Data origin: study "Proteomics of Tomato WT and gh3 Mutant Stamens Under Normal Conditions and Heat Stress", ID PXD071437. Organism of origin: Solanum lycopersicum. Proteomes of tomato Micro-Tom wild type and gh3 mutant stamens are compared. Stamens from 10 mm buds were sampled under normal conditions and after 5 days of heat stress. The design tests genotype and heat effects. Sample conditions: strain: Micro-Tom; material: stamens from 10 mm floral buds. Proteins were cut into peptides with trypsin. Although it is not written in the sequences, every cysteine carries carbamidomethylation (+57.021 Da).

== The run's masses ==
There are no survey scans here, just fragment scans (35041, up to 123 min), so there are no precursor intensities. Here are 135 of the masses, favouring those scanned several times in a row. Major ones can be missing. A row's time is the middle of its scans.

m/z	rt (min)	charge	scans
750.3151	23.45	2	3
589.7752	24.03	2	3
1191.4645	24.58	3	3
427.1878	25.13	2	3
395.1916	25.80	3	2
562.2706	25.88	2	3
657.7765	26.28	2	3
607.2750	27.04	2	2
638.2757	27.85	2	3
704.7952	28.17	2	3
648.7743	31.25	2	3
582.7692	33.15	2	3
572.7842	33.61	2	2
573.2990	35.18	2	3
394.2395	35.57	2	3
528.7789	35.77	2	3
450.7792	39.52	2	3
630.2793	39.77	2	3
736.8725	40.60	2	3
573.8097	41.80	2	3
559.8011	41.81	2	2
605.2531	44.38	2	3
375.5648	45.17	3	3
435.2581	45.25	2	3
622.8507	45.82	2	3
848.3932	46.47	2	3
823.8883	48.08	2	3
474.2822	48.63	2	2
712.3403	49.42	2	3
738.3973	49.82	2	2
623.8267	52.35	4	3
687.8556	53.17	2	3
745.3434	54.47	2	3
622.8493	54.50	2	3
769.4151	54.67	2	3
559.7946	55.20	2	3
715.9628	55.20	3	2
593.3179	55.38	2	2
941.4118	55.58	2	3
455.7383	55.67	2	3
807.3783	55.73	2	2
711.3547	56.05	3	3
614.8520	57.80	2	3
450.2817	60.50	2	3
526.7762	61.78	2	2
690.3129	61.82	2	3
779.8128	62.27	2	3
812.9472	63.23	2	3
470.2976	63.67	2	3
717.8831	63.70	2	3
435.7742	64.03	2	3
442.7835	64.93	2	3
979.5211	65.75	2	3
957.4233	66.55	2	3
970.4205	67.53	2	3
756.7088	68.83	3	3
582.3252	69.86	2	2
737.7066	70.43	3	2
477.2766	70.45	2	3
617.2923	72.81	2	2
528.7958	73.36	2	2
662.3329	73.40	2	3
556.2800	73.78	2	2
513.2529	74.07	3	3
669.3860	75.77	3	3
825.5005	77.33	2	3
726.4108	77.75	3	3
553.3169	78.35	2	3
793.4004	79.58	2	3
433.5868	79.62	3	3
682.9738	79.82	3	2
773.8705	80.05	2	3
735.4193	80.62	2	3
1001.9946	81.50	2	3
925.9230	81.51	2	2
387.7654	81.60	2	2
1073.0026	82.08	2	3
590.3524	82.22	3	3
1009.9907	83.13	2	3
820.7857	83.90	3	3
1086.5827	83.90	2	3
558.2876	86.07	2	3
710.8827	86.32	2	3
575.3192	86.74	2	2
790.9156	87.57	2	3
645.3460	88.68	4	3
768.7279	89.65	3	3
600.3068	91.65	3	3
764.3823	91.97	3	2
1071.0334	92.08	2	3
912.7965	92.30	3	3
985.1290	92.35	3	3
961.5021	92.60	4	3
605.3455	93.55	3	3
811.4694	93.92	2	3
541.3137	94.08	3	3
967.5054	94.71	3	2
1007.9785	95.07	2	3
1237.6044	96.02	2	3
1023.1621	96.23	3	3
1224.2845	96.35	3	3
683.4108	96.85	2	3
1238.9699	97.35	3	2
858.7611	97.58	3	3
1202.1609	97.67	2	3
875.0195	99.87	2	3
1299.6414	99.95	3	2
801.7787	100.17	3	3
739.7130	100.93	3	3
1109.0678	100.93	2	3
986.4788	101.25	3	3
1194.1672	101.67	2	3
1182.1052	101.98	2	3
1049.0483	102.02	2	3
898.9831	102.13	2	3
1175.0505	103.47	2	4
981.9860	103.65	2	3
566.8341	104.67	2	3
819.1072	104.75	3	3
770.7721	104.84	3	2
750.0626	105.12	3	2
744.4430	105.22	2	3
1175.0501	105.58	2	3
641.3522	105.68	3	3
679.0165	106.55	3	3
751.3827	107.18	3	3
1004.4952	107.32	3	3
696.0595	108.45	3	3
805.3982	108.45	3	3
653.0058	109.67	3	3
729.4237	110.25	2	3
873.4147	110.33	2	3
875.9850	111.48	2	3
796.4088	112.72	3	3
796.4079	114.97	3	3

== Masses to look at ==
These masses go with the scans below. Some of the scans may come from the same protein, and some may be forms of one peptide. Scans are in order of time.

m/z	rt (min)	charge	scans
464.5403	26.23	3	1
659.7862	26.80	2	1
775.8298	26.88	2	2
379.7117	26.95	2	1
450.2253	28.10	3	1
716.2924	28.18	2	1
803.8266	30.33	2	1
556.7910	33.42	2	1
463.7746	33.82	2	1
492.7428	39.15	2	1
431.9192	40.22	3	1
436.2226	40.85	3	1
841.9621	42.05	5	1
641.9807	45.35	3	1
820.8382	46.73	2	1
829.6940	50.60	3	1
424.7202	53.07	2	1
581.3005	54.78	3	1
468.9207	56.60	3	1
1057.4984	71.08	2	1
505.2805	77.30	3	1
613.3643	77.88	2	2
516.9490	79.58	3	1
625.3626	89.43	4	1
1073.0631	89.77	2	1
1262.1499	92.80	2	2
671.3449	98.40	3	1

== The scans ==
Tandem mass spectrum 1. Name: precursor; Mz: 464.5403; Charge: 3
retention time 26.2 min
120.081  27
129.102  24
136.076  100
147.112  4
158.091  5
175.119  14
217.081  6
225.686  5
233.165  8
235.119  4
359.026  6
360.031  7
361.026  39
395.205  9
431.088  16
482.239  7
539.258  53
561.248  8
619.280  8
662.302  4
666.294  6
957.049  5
Likeliest peptide: KTDTDEYGSGYR - highly likely
Source protein: Uncharacterized protein (A0A3Q7F0R1)
Interpreted peaks: imm. Y 136.076, y1-17 158.091, y1 175.119, TD internal 217.081, y3 395.205, y4 482.239, y5 539.258, b5 561.248

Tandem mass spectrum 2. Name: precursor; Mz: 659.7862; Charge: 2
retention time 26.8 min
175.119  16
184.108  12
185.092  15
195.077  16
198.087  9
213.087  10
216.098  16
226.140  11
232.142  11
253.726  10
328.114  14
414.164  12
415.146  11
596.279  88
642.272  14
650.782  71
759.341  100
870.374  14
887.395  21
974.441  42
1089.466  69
Likeliest peptide: QTDSQYGSGYGR - almost certain
Source protein: Uncharacterized protein (A0A3Q7F0R1)
Interpreted peaks: y1 175.119, SQ-18 internal 198.087, b2-17 213.087, SQ internal 216.098, y2 232.142, b3-17 328.114, b4-18 414.164, b4-17 415.146, y6 596.279, prec-18(2+) 650.782, y7 759.341, y8-17 870.374, y8 887.395, y9 974.441, y10 1089.466

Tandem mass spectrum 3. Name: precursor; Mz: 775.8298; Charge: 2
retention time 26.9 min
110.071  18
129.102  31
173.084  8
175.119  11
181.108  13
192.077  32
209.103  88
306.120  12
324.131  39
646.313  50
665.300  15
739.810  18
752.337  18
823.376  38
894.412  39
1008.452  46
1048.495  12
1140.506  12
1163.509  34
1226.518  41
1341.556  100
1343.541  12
Likeliest peptide: unidentified

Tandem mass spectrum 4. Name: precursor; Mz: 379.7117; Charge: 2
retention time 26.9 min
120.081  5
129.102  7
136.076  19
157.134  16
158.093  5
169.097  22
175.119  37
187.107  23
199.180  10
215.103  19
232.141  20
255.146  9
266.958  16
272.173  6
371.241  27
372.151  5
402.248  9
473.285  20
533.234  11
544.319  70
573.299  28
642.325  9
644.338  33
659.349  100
Likeliest peptide: VDAANIR - almost certain
Source protein: NADP-dependent oxidoreductase domain-containing protein (A0A3Q7GWC2)
Interpreted peaks: y1-17 158.093, y1 175.119, a2 187.107, b2 215.103, DAAN internal 372.151, y3 402.248, y4 473.285, y5 544.319, y6-17 642.325, y6 659.349

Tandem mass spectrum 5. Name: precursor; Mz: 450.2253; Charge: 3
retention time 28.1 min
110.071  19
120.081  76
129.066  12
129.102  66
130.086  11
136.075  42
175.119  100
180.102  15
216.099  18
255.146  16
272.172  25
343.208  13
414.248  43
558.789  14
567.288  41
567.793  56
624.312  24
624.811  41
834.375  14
Likeliest peptide: TNFREGTEAAPR - almost certain
Source protein: Ribosomal protein L37 (LOC101260522, A0A3Q7FV98)
Interpreted peaks: imm. F 120.081, y1 175.119, b2 216.099, y2-17 255.146, y2 272.172, y3 343.208, y4 414.248, y10(2+) 567.288, y10(2+) isotope 567.793, y11(2+) 624.312

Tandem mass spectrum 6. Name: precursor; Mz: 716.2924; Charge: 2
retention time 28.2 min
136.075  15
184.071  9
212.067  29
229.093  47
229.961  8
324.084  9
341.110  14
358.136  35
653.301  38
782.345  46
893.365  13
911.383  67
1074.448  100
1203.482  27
Likeliest peptide: NNEYEENSGYGR - highly likely
Source protein: Uncharacterized protein (A0A3Q7F0R1)
Interpreted peaks: imm. Y 136.075, b2-17 212.067, b2 229.093, b3-17 341.110, b3 358.136, y6 653.301, y7 782.345, y8 911.383, y9 1074.448, y10 1203.482

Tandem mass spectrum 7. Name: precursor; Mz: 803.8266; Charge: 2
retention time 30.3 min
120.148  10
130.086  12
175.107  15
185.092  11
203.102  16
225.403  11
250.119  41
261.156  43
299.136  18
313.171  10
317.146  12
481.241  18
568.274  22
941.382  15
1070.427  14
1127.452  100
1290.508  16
Likeliest peptide: TTNYGEEEDSGYGGK - almost certain
Source protein: Uncharacterized protein (A0A3Q7F0R1)
Interpreted peaks: y1-17 130.086, a2 175.107, b2-18 185.092, b2 203.102, y3 261.156, b3-18 299.136, b3 317.146, y5 481.241, y6 568.274, y9 941.382, y10 1070.427, y11 1127.452, y12 1290.508

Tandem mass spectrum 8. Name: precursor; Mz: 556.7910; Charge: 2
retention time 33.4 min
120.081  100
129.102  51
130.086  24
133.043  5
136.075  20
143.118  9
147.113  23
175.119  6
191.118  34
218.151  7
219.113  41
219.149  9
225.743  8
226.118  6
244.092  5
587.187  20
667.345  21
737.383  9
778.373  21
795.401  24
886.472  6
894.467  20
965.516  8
Likeliest peptide: FAVQDYNKK - almost certain
Source protein: Cysteine proteinase inhibitor (O81693)
Interpreted peaks: imm. F 120.081, y1-18 129.102, y1-17 130.086, imm. Y 136.075, y1 147.113, a2 191.118, b2 219.113, QD internal 244.092, y5 667.345, y6-17 778.373, y6 795.401, y7 894.467, y8 965.516

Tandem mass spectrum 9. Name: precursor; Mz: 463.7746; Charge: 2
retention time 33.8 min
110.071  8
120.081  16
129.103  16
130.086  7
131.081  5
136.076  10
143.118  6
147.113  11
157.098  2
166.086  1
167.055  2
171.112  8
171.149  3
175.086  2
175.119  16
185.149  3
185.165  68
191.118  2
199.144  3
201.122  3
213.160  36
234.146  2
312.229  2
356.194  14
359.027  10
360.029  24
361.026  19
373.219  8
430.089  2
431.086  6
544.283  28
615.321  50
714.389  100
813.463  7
Likeliest peptide: LVVAGNPTR - almost certain
Source protein: SMP-30/Gluconolactonase/LRE-like region domain-containing protein (LOC101266754, A0A3Q7EHP5)
Interpreted peaks: VA-28 internal 143.118, VA internal 171.112, VV-28 internal 171.149, y1 175.119, a2 185.165, VV internal 199.144, b2 213.160, b3 312.229, y3-17 356.194, y3 373.219, y5 544.283, y6 615.321, y7 714.389, y8 813.463

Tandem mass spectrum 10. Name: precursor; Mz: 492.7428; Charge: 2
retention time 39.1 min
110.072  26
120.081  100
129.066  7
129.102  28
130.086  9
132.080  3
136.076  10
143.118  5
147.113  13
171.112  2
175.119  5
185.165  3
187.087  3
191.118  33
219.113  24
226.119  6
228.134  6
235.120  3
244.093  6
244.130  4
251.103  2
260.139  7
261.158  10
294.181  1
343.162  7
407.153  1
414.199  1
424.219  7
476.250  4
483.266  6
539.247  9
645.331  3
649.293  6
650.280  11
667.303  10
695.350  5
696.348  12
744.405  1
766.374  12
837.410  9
Relative to scan 8, the neutral mass is about 128.10 Da lighter. Recurring here: scan 8's b2 and y1. Shifted by that mass: that scan's y5 to 539.247 (y4 here), y6 to 667.303 (y5 here), y7 to 766.374 (y6 here), y8 to 837.410 (y7 here).
Likeliest peptide: FAVQDYNK - almost certain
Source protein: Cysteine proteinase inhibitor (O81693)
Interpreted peaks: imm. F 120.081, y1-18 129.102, y1-17 130.086, imm. Y 136.076, AV-28 internal 143.118, y1 147.113, AV internal 171.112, a2 191.118, b2 219.113, VQ internal 228.134, QD internal 244.093, y2-17 244.130, y2 261.158, VQD internal 343.162, QDY internal 407.153, AVQD internal 414.199, y3 424.219, y4 539.247, y5-18 649.293, y5-17 650.280, y5 667.303, y6 766.374, y7 837.410

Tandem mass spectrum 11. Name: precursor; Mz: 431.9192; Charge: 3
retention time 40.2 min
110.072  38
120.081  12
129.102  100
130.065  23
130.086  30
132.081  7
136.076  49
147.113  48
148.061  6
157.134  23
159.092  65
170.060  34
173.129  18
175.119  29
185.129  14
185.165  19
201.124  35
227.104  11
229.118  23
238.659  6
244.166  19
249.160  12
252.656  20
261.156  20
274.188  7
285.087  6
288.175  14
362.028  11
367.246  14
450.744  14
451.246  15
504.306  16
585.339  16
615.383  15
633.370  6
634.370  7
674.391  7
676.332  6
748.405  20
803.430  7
Likeliest peptide: RPIHAVSTWVK - more likely than not
Source protein: ER lumen protein retaining receptor (LOC101253632, A0A3Q7JCL5), if the peptide is right
Interpreted peaks: imm. H 110.072, y1-18 129.102, y1-17 130.086, y1 147.113, imm. W 159.092, b3-18(2+) 175.119, b4(2+) 252.656, b5(2+) 288.175, b3 367.246, b4 504.306

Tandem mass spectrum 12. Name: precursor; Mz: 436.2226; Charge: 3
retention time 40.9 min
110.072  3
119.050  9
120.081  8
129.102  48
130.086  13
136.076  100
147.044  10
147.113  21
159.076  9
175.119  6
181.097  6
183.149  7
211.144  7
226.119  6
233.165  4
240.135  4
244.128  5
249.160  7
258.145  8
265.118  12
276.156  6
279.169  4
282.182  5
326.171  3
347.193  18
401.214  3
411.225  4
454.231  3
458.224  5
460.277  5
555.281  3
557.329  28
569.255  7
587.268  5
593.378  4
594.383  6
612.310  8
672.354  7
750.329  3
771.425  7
Likeliest peptide: YEDKVDPLAEK - almost certain
Source protein: Reticulon-like protein (LOC101262660, A0A3Q7EM48)
Interpreted peaks: y1-18 129.102, y1-17 130.086, imm. Y 136.076, y1 147.113, PL-28 internal 183.149, PL internal 211.144, DK internal 244.128, y2-18 258.145, a2 265.118, y2 276.156, y5(2+) 279.169, PLA internal 282.182, DPL internal 326.171, y3 347.193, PLAE internal 411.225, DKVD internal 458.224, y4 460.277, y5 557.329, y6 672.354, b6 750.329, y7 771.425

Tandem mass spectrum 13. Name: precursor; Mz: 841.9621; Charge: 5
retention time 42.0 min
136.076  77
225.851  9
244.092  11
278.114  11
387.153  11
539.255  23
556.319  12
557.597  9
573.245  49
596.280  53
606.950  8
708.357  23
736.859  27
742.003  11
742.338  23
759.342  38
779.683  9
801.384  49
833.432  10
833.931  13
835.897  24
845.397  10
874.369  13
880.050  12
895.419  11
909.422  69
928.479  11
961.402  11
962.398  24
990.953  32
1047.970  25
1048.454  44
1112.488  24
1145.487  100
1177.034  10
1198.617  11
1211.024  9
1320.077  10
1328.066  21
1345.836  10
Likeliest peptide: RKPGMNRPSGGGYGGESEYNEQSSEYNEPSSDYGSGYGR - highly likely
Source protein: Uncharacterized protein (A0A3Q7F0R1)
Interpreted peaks: imm. Y 136.076, NE internal 244.092, YN internal 278.114, PSSD internal 387.153, y5 539.255, y11(2+) 573.245, y6 596.280, b14(2+) 708.357, b15(2+) 736.859, b21(3+) 742.003, b21(3+) isotope 742.338, y7 759.342, b16(2+) 801.384, b17-18(2+) 835.897, y8 874.369, b18(2+) 909.422, y9 961.402, b19(2+) 990.953, b20(2+) 1047.970, b21(2+) 1112.488, y11 1145.487, b23-18(2+) 1211.024, b25(2+) 1328.066

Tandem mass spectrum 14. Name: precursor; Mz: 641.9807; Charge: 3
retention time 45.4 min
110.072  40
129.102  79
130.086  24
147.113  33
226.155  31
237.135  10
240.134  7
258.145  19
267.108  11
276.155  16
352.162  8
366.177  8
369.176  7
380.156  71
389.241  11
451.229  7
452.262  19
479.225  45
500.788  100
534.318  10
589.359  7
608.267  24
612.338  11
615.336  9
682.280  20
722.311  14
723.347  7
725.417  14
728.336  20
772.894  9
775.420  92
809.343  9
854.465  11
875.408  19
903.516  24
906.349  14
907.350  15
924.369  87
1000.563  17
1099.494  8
Likeliest peptide: [Acetyl]-AEHVENSDPKGESLLEK - almost certain
Source protein: Reticulon-like protein (LOC101262660, A0A3Q7EM48)
Interpreted peaks: imm. H 110.072, y1-18 129.102, y1-17 130.086, y1 147.113, PK internal 226.155, HV internal 237.135, y2-18 258.145, EH internal 267.108, y2 276.155, a3 352.162, EHV internal 366.177, b3 380.156, y3 389.241, a4 451.229, y8(2+) 452.262, b4 479.225, y9(2+) 500.788, y5 589.359, b5 608.267, PKGESL internal 612.338, b6 722.311, y14(2+) 772.894, y7 775.420, b7 809.343, y8 903.516, b8-17 907.350, b8 924.369, y9 1000.563

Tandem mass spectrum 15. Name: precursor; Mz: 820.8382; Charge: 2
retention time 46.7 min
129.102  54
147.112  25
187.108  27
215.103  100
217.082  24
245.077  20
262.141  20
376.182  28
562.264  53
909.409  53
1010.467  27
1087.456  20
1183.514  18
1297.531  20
Likeliest peptide: VDEDGDTSPYWNDK - almost certain
Source protein: C2 domain-containing protein (LOC101263030, A0A3Q7HLU6)
Interpreted peaks: y1-18 129.102, y1 147.112, a2 187.108, b2 215.103, DT internal 217.082, DE internal 245.077, y2 262.141, y3 376.182, y4 562.264, y7 909.409, y8 1010.467, y11 1297.531

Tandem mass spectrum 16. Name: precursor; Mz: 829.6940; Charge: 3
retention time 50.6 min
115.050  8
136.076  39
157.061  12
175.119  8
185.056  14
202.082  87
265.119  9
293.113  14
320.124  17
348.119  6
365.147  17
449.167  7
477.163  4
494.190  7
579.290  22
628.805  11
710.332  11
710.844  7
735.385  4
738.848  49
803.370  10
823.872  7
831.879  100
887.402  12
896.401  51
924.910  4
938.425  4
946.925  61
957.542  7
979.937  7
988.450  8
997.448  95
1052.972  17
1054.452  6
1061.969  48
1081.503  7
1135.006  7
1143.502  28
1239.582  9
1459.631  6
Likeliest peptide: SNYETTEGEGYGTSFERPSYGR - almost certain
Source protein: Uncharacterized protein (A0A3Q7F0R1)
Interpreted peaks: imm. Y 136.076, y1 175.119, b2-17 185.056, b2 202.082, YE-28 internal 265.119, YE internal 293.113, b3-17 348.119, b3 365.147, b4-17 477.163, b4 494.190, y5 579.290, y11(2+) 628.805, y12(2+) 710.332, y6 735.385, y13(2+) 738.848, y14(2+) 803.370, y15(2+) 831.879, y16-18(2+) 887.402, y16(2+) 896.401, y17(2+) 946.925, y18-18(2+) 988.450, y18(2+) 997.448, y19-18(2+) 1052.972, y19(2+) 1061.969, y9-17 1081.503, y20(2+) 1143.502, y11-17 1239.582

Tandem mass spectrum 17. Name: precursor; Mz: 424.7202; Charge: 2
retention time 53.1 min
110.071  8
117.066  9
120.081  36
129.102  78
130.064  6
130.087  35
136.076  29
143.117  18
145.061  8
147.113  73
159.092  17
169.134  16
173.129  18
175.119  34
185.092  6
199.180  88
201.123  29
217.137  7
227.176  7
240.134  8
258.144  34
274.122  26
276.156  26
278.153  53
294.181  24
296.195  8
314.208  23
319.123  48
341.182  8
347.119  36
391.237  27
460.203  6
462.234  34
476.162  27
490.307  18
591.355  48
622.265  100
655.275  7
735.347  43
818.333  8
Likeliest peptide: no reliable match

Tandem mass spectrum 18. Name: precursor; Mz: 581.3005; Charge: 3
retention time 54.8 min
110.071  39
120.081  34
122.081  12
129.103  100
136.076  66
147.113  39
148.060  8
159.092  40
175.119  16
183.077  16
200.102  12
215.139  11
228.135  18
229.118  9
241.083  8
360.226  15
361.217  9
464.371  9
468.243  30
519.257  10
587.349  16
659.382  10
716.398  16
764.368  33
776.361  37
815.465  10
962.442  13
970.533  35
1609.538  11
Likeliest peptide: AQNAHLEYVENLNVK - almost certain
Source protein: Cysteine proteinase inhibitor (O81693)
Interpreted peaks: imm. H 110.071, y1-18 129.103, imm. Y 136.076, y1 147.113, b2-17 183.077, b2 200.102, y3 360.226, y5 587.349, y6 716.398, b7 764.368, y7 815.465

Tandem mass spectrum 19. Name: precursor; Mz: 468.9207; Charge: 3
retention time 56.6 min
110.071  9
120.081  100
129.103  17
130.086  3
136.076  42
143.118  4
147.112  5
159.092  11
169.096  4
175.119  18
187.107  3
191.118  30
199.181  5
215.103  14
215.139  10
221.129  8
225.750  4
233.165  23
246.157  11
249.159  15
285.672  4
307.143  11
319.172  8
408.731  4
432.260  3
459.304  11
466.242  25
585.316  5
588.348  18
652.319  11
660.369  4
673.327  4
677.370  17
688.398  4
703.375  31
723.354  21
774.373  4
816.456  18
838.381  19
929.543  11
Likeliest peptide: AFQELIDEGKVR - almost certain
Source protein: NADP-dependent oxidoreductase domain-containing protein (A0A3Q7GWC2)
Interpreted peaks: imm. F 120.081, y1 175.119, a2 191.118, y5-18(2+) 285.672, a3 319.172, y7(2+) 408.731, y4 459.304, y10-17(2+) 585.316, y5 588.348, y6 703.375, y7 816.456, y8 929.543
Probable second peptide in the scan: VDAWFGSR/2 at m/z 469.23, with b2 215.103, y4 466.242, y5 652.319, y6 723.354, y7 838.381

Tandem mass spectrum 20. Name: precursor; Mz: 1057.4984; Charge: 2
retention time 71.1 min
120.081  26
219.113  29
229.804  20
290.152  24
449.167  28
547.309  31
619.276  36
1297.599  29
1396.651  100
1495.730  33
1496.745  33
Likeliest peptide: AFADDVVVDTEGNAYITDAK - highly likely
Source protein: SMP-30/Gluconolactonase/LRE-like region domain-containing protein (LOC101266754, A0A3Q7EHP5)
Interpreted peaks: imm. F 120.081, b2 219.113, b3 290.152, FADD internal 449.167, y5 547.309, b6 619.276, y12 1297.599, y13 1396.651, y14 1495.730, y14 isotope 1496.745

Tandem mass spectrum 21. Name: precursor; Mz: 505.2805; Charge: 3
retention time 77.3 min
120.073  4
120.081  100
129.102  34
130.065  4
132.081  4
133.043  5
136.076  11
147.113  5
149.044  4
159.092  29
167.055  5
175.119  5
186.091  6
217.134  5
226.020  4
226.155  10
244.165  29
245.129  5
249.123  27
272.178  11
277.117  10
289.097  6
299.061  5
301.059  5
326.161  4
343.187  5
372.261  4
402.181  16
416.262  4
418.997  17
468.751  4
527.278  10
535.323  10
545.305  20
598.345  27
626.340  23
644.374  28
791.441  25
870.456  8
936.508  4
Likeliest peptide: WRPSVPFVEQLR - almost certain
Source protein: NADP-dependent oxidoreductase domain-containing protein (A0A3Q7GWC2)
Interpreted peaks: imm. F 120.081, imm. W 159.092, y1 175.119, PF-28 internal 217.134, PF internal 245.129, b2-17 326.161, b2 343.187, y3 416.262, b4 527.278, y4 545.305, a5 598.345, b5 626.340, y5 644.374, y6 791.441, b7 870.456

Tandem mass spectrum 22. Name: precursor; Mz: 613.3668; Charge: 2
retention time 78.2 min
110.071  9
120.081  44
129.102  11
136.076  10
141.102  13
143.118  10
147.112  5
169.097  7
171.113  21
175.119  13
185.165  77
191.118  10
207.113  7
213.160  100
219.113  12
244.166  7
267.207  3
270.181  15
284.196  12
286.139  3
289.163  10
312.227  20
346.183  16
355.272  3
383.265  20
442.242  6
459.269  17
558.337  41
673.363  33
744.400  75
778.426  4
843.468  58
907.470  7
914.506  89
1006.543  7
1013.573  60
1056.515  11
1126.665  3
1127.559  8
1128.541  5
Likeliest peptide: VLVAVADVLGNR - almost certain
Source protein: SMP-30/Gluconolactonase/LRE-like region domain-containing protein (LOC101266754, A0A3Q7EHP5)
Interpreted peaks: VA-28 internal 143.118, VA internal 171.113, y1 175.119, a2 185.165, b2 213.160, VAV internal 270.181, LVA internal 284.196, VAD internal 286.139, y2 289.163, b3 312.227, y3 346.183, a4 355.272, b4 383.265, y4-17 442.242, y4 459.269, y5 558.337, y6 673.363, y7 744.400, y8 843.468, y9 914.506, y10 1013.573, y11 1126.665

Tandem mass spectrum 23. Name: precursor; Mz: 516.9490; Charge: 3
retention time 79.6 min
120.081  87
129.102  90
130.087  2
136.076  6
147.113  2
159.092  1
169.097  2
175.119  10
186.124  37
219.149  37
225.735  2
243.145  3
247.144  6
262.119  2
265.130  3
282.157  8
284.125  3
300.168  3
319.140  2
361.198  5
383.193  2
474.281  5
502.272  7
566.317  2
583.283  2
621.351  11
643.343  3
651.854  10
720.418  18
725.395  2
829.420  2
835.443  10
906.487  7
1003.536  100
Likeliest peptide: VFGGGKPADVFLWR - almost certain
Source protein: Reticulon-like protein (LOC101262660, A0A3Q7EM48)
Interpreted peaks: imm. F 120.081, imm. W 159.092, PA internal 169.097, y1 175.119, GK internal 186.124, a2 219.149, GGK internal 243.145, b2 247.144, FGG internal 262.119, PAD internal 284.125, LW internal 300.168, FGGG internal 319.140, y2 361.198, PADV internal 383.193, y3 474.281, y8(2+) 502.272, y9(2+) 566.317, y4 621.351, PADVFL internal 643.343, y12(2+) 651.854, y5 720.418, y13(2+) 725.395, b9 829.420, y6 835.443, y7 906.487, y8 1003.536

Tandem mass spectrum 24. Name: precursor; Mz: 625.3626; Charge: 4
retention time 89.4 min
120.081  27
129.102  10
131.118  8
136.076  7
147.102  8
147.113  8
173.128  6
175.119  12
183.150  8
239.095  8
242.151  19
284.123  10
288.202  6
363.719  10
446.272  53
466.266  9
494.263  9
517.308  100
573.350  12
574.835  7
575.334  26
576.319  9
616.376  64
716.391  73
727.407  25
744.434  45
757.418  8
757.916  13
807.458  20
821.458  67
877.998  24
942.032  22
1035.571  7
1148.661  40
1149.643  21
Likeliest peptide: KPPHIPEVHLPEGPILQVASALR - almost certain
Source protein: Reticulon-like protein (LOC101262660, A0A3Q7EM48)
Interpreted peaks: y1 175.119, LQ internal 242.151, PEG internal 284.123, y2 288.202, y7-18(2+) 363.719, y4 446.272, PEGPI internal 494.263, y5 517.308, b5 573.350, b10(2+) 574.835, y6 616.376, b13(2+) 716.391, y7-17 727.407, y7 744.434, b15(2+) 821.458, b16(2+) 877.998, b17(2+) 942.032, b9 1035.571, b10 1148.661

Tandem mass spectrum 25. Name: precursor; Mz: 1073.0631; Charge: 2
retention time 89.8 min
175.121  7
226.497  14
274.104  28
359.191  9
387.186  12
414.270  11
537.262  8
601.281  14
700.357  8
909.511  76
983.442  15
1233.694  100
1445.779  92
Likeliest peptide: TGDIVDVPDPNIPPLQDLAR - highly likely
Source protein: Cysteine proteinase inhibitor (O81693)
Interpreted peaks: y1 175.121, b3 274.104, a4 359.191, b4 387.186, b6 601.281, b7 700.357, y8 909.511, y11 1233.694, y13 1445.779

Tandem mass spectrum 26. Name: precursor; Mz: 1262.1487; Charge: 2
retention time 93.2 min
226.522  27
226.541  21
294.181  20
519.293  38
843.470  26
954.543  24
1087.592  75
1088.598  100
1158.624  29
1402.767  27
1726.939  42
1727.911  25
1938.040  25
Likeliest peptide: LVGDDSPNPGGITNVPFPNLPQFK - about even
Source protein: a variant or close relative of Cysteine proteinase inhibitor (O81693), if the peptide is right
Interpreted peaks: y2 294.181, y4 519.293, y7 843.470, y9 1087.592, y9 isotope 1088.598

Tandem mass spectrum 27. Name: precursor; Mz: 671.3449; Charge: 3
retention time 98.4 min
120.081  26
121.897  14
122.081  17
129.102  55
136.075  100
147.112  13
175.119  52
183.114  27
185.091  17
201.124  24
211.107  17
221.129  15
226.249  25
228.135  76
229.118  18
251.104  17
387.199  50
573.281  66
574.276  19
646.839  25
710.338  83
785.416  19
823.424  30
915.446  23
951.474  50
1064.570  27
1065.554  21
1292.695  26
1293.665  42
Likeliest peptide: LNTDYIDLLQIHWPDR - almost certain
Source protein: NADP-dependent oxidoreductase domain-containing protein (A0A3Q7GWC2)
Interpreted peaks: imm. Y 136.075, y1 175.119, ID-28 internal 201.124, b2-17 211.107, b2 228.135, ID internal 229.118, y3 387.199, y4 573.281, y10(2+) 646.839, y5 710.338, y6 823.424, y7 951.474, y8 1064.570, y10 1292.695

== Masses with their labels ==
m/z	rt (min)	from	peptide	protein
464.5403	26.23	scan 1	KTDTDEYGSGYR	Uncharacterized protein (A0A3Q7F0R1)
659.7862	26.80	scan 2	QTDSQYGSGYGR	Uncharacterized protein (A0A3Q7F0R1)
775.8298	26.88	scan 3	unassigned	-
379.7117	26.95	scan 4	VDAANIR	NADP-dependent oxidoreductase domain-containing protein (A0A3Q7GWC2)
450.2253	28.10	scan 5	TNFREGTEAAPR	Ribosomal protein L37 (A0A3Q7FV98)
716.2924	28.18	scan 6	NNEYEENSGYGR	Uncharacterized protein (A0A3Q7F0R1)
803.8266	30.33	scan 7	TTNYGEEEDSGYGGK	Uncharacterized protein (A0A3Q7F0R1)
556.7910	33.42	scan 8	FAVQDYNKK	Cysteine proteinase inhibitor (O81693)
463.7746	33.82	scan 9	LVVAGNPTR	SMP-30/Gluconolactonase/LRE-like region domain-containing protein (A0A3Q7EHP5)
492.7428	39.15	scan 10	FAVQDYNK	Cysteine proteinase inhibitor (O81693)
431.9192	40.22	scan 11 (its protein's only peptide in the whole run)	RPIHAVSTWVK (uncertain)	ER lumen protein retaining receptor (A0A3Q7JCL5), if the peptide is right (rests on one peptide)
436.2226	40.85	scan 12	YEDKVDPLAEK	Reticulon-like protein (A0A3Q7EM48)
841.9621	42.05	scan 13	RKPGMNRPSGGGYGGESEYNEQSSEYNEPSSDYGSGYGR	Uncharacterized protein (A0A3Q7F0R1)
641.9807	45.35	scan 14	[Acetyl]-AEHVENSDPKGESLLEK	Reticulon-like protein (A0A3Q7EM48)
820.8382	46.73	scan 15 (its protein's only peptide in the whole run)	VDEDGDTSPYWNDK	C2 domain-containing protein (A0A3Q7HLU6) (rests on one peptide)
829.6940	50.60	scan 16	SNYETTEGEGYGTSFERPSYGR	Uncharacterized protein (A0A3Q7F0R1)
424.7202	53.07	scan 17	unassigned	-
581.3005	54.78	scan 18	AQNAHLEYVENLNVK	Cysteine proteinase inhibitor (O81693)
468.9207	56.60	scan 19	AFQELIDEGKVR	NADP-dependent oxidoreductase domain-containing protein (A0A3Q7GWC2)
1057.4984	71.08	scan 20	AFADDVVVDTEGNAYITDAK	SMP-30/Gluconolactonase/LRE-like region domain-containing protein (A0A3Q7EHP5)
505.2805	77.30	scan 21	WRPSVPFVEQLR	NADP-dependent oxidoreductase domain-containing protein (A0A3Q7GWC2)
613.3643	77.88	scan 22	VLVAVADVLGNR	SMP-30/Gluconolactonase/LRE-like region domain-containing protein (A0A3Q7EHP5)
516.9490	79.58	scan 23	VFGGGKPADVFLWR	Reticulon-like protein (A0A3Q7EM48)
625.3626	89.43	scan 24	KPPHIPEVHLPEGPILQVASALR	Reticulon-like protein (A0A3Q7EM48)
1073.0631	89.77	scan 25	TGDIVDVPDPNIPPLQDLAR	Cysteine proteinase inhibitor (O81693)
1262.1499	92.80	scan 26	LVGDDSPNPGGITNVPFPNLPQFK (uncertain)	a variant or close relative of Cysteine proteinase inhibitor (O81693), if the peptide is right
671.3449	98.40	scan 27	LNTDYIDLLQIHWPDR	NADP-dependent oxidoreductase domain-containing protein (A0A3Q7GWC2)

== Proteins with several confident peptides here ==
- Scans 1, 2, 6, 7, 13 and 16: 6 peptides of Uncharacterized protein (A0A3Q7F0R1). These scans cover residues 107-145, 177-200, 226-237, 258-272 and 279-300 of its 352 residues.
- Scans 4, 19, 21 and 27: 4 peptides of NADP-dependent oxidoreductase domain-containing protein (A0A3Q7GWC2). These scans cover residues 35-41, 51-66 and 81-104 of its 300 residues.
- Scans 8, 10, 18 and 25: 4 peptides of Cysteine proteinase inhibitor (O81693). These scans cover residues 68-110 and 182-190 of its 254 residues. Scan 26 may belong here too.
- Scans 9, 20 and 22: 3 peptides of SMP-30/Gluconolactonase/LRE-like region domain-containing protein (LOC101266754, A0A3Q7EHP5). These scans cover residues 111-122, 150-169 and 259-267 of its 326 residues.
- Scans 12, 14, 23 and 24: 4 peptides of Reticulon-like protein (LOC101262660, A0A3Q7EM48). These scans cover residues 2-18, 71-84, 138-160 and 222-232 of its 263 residues.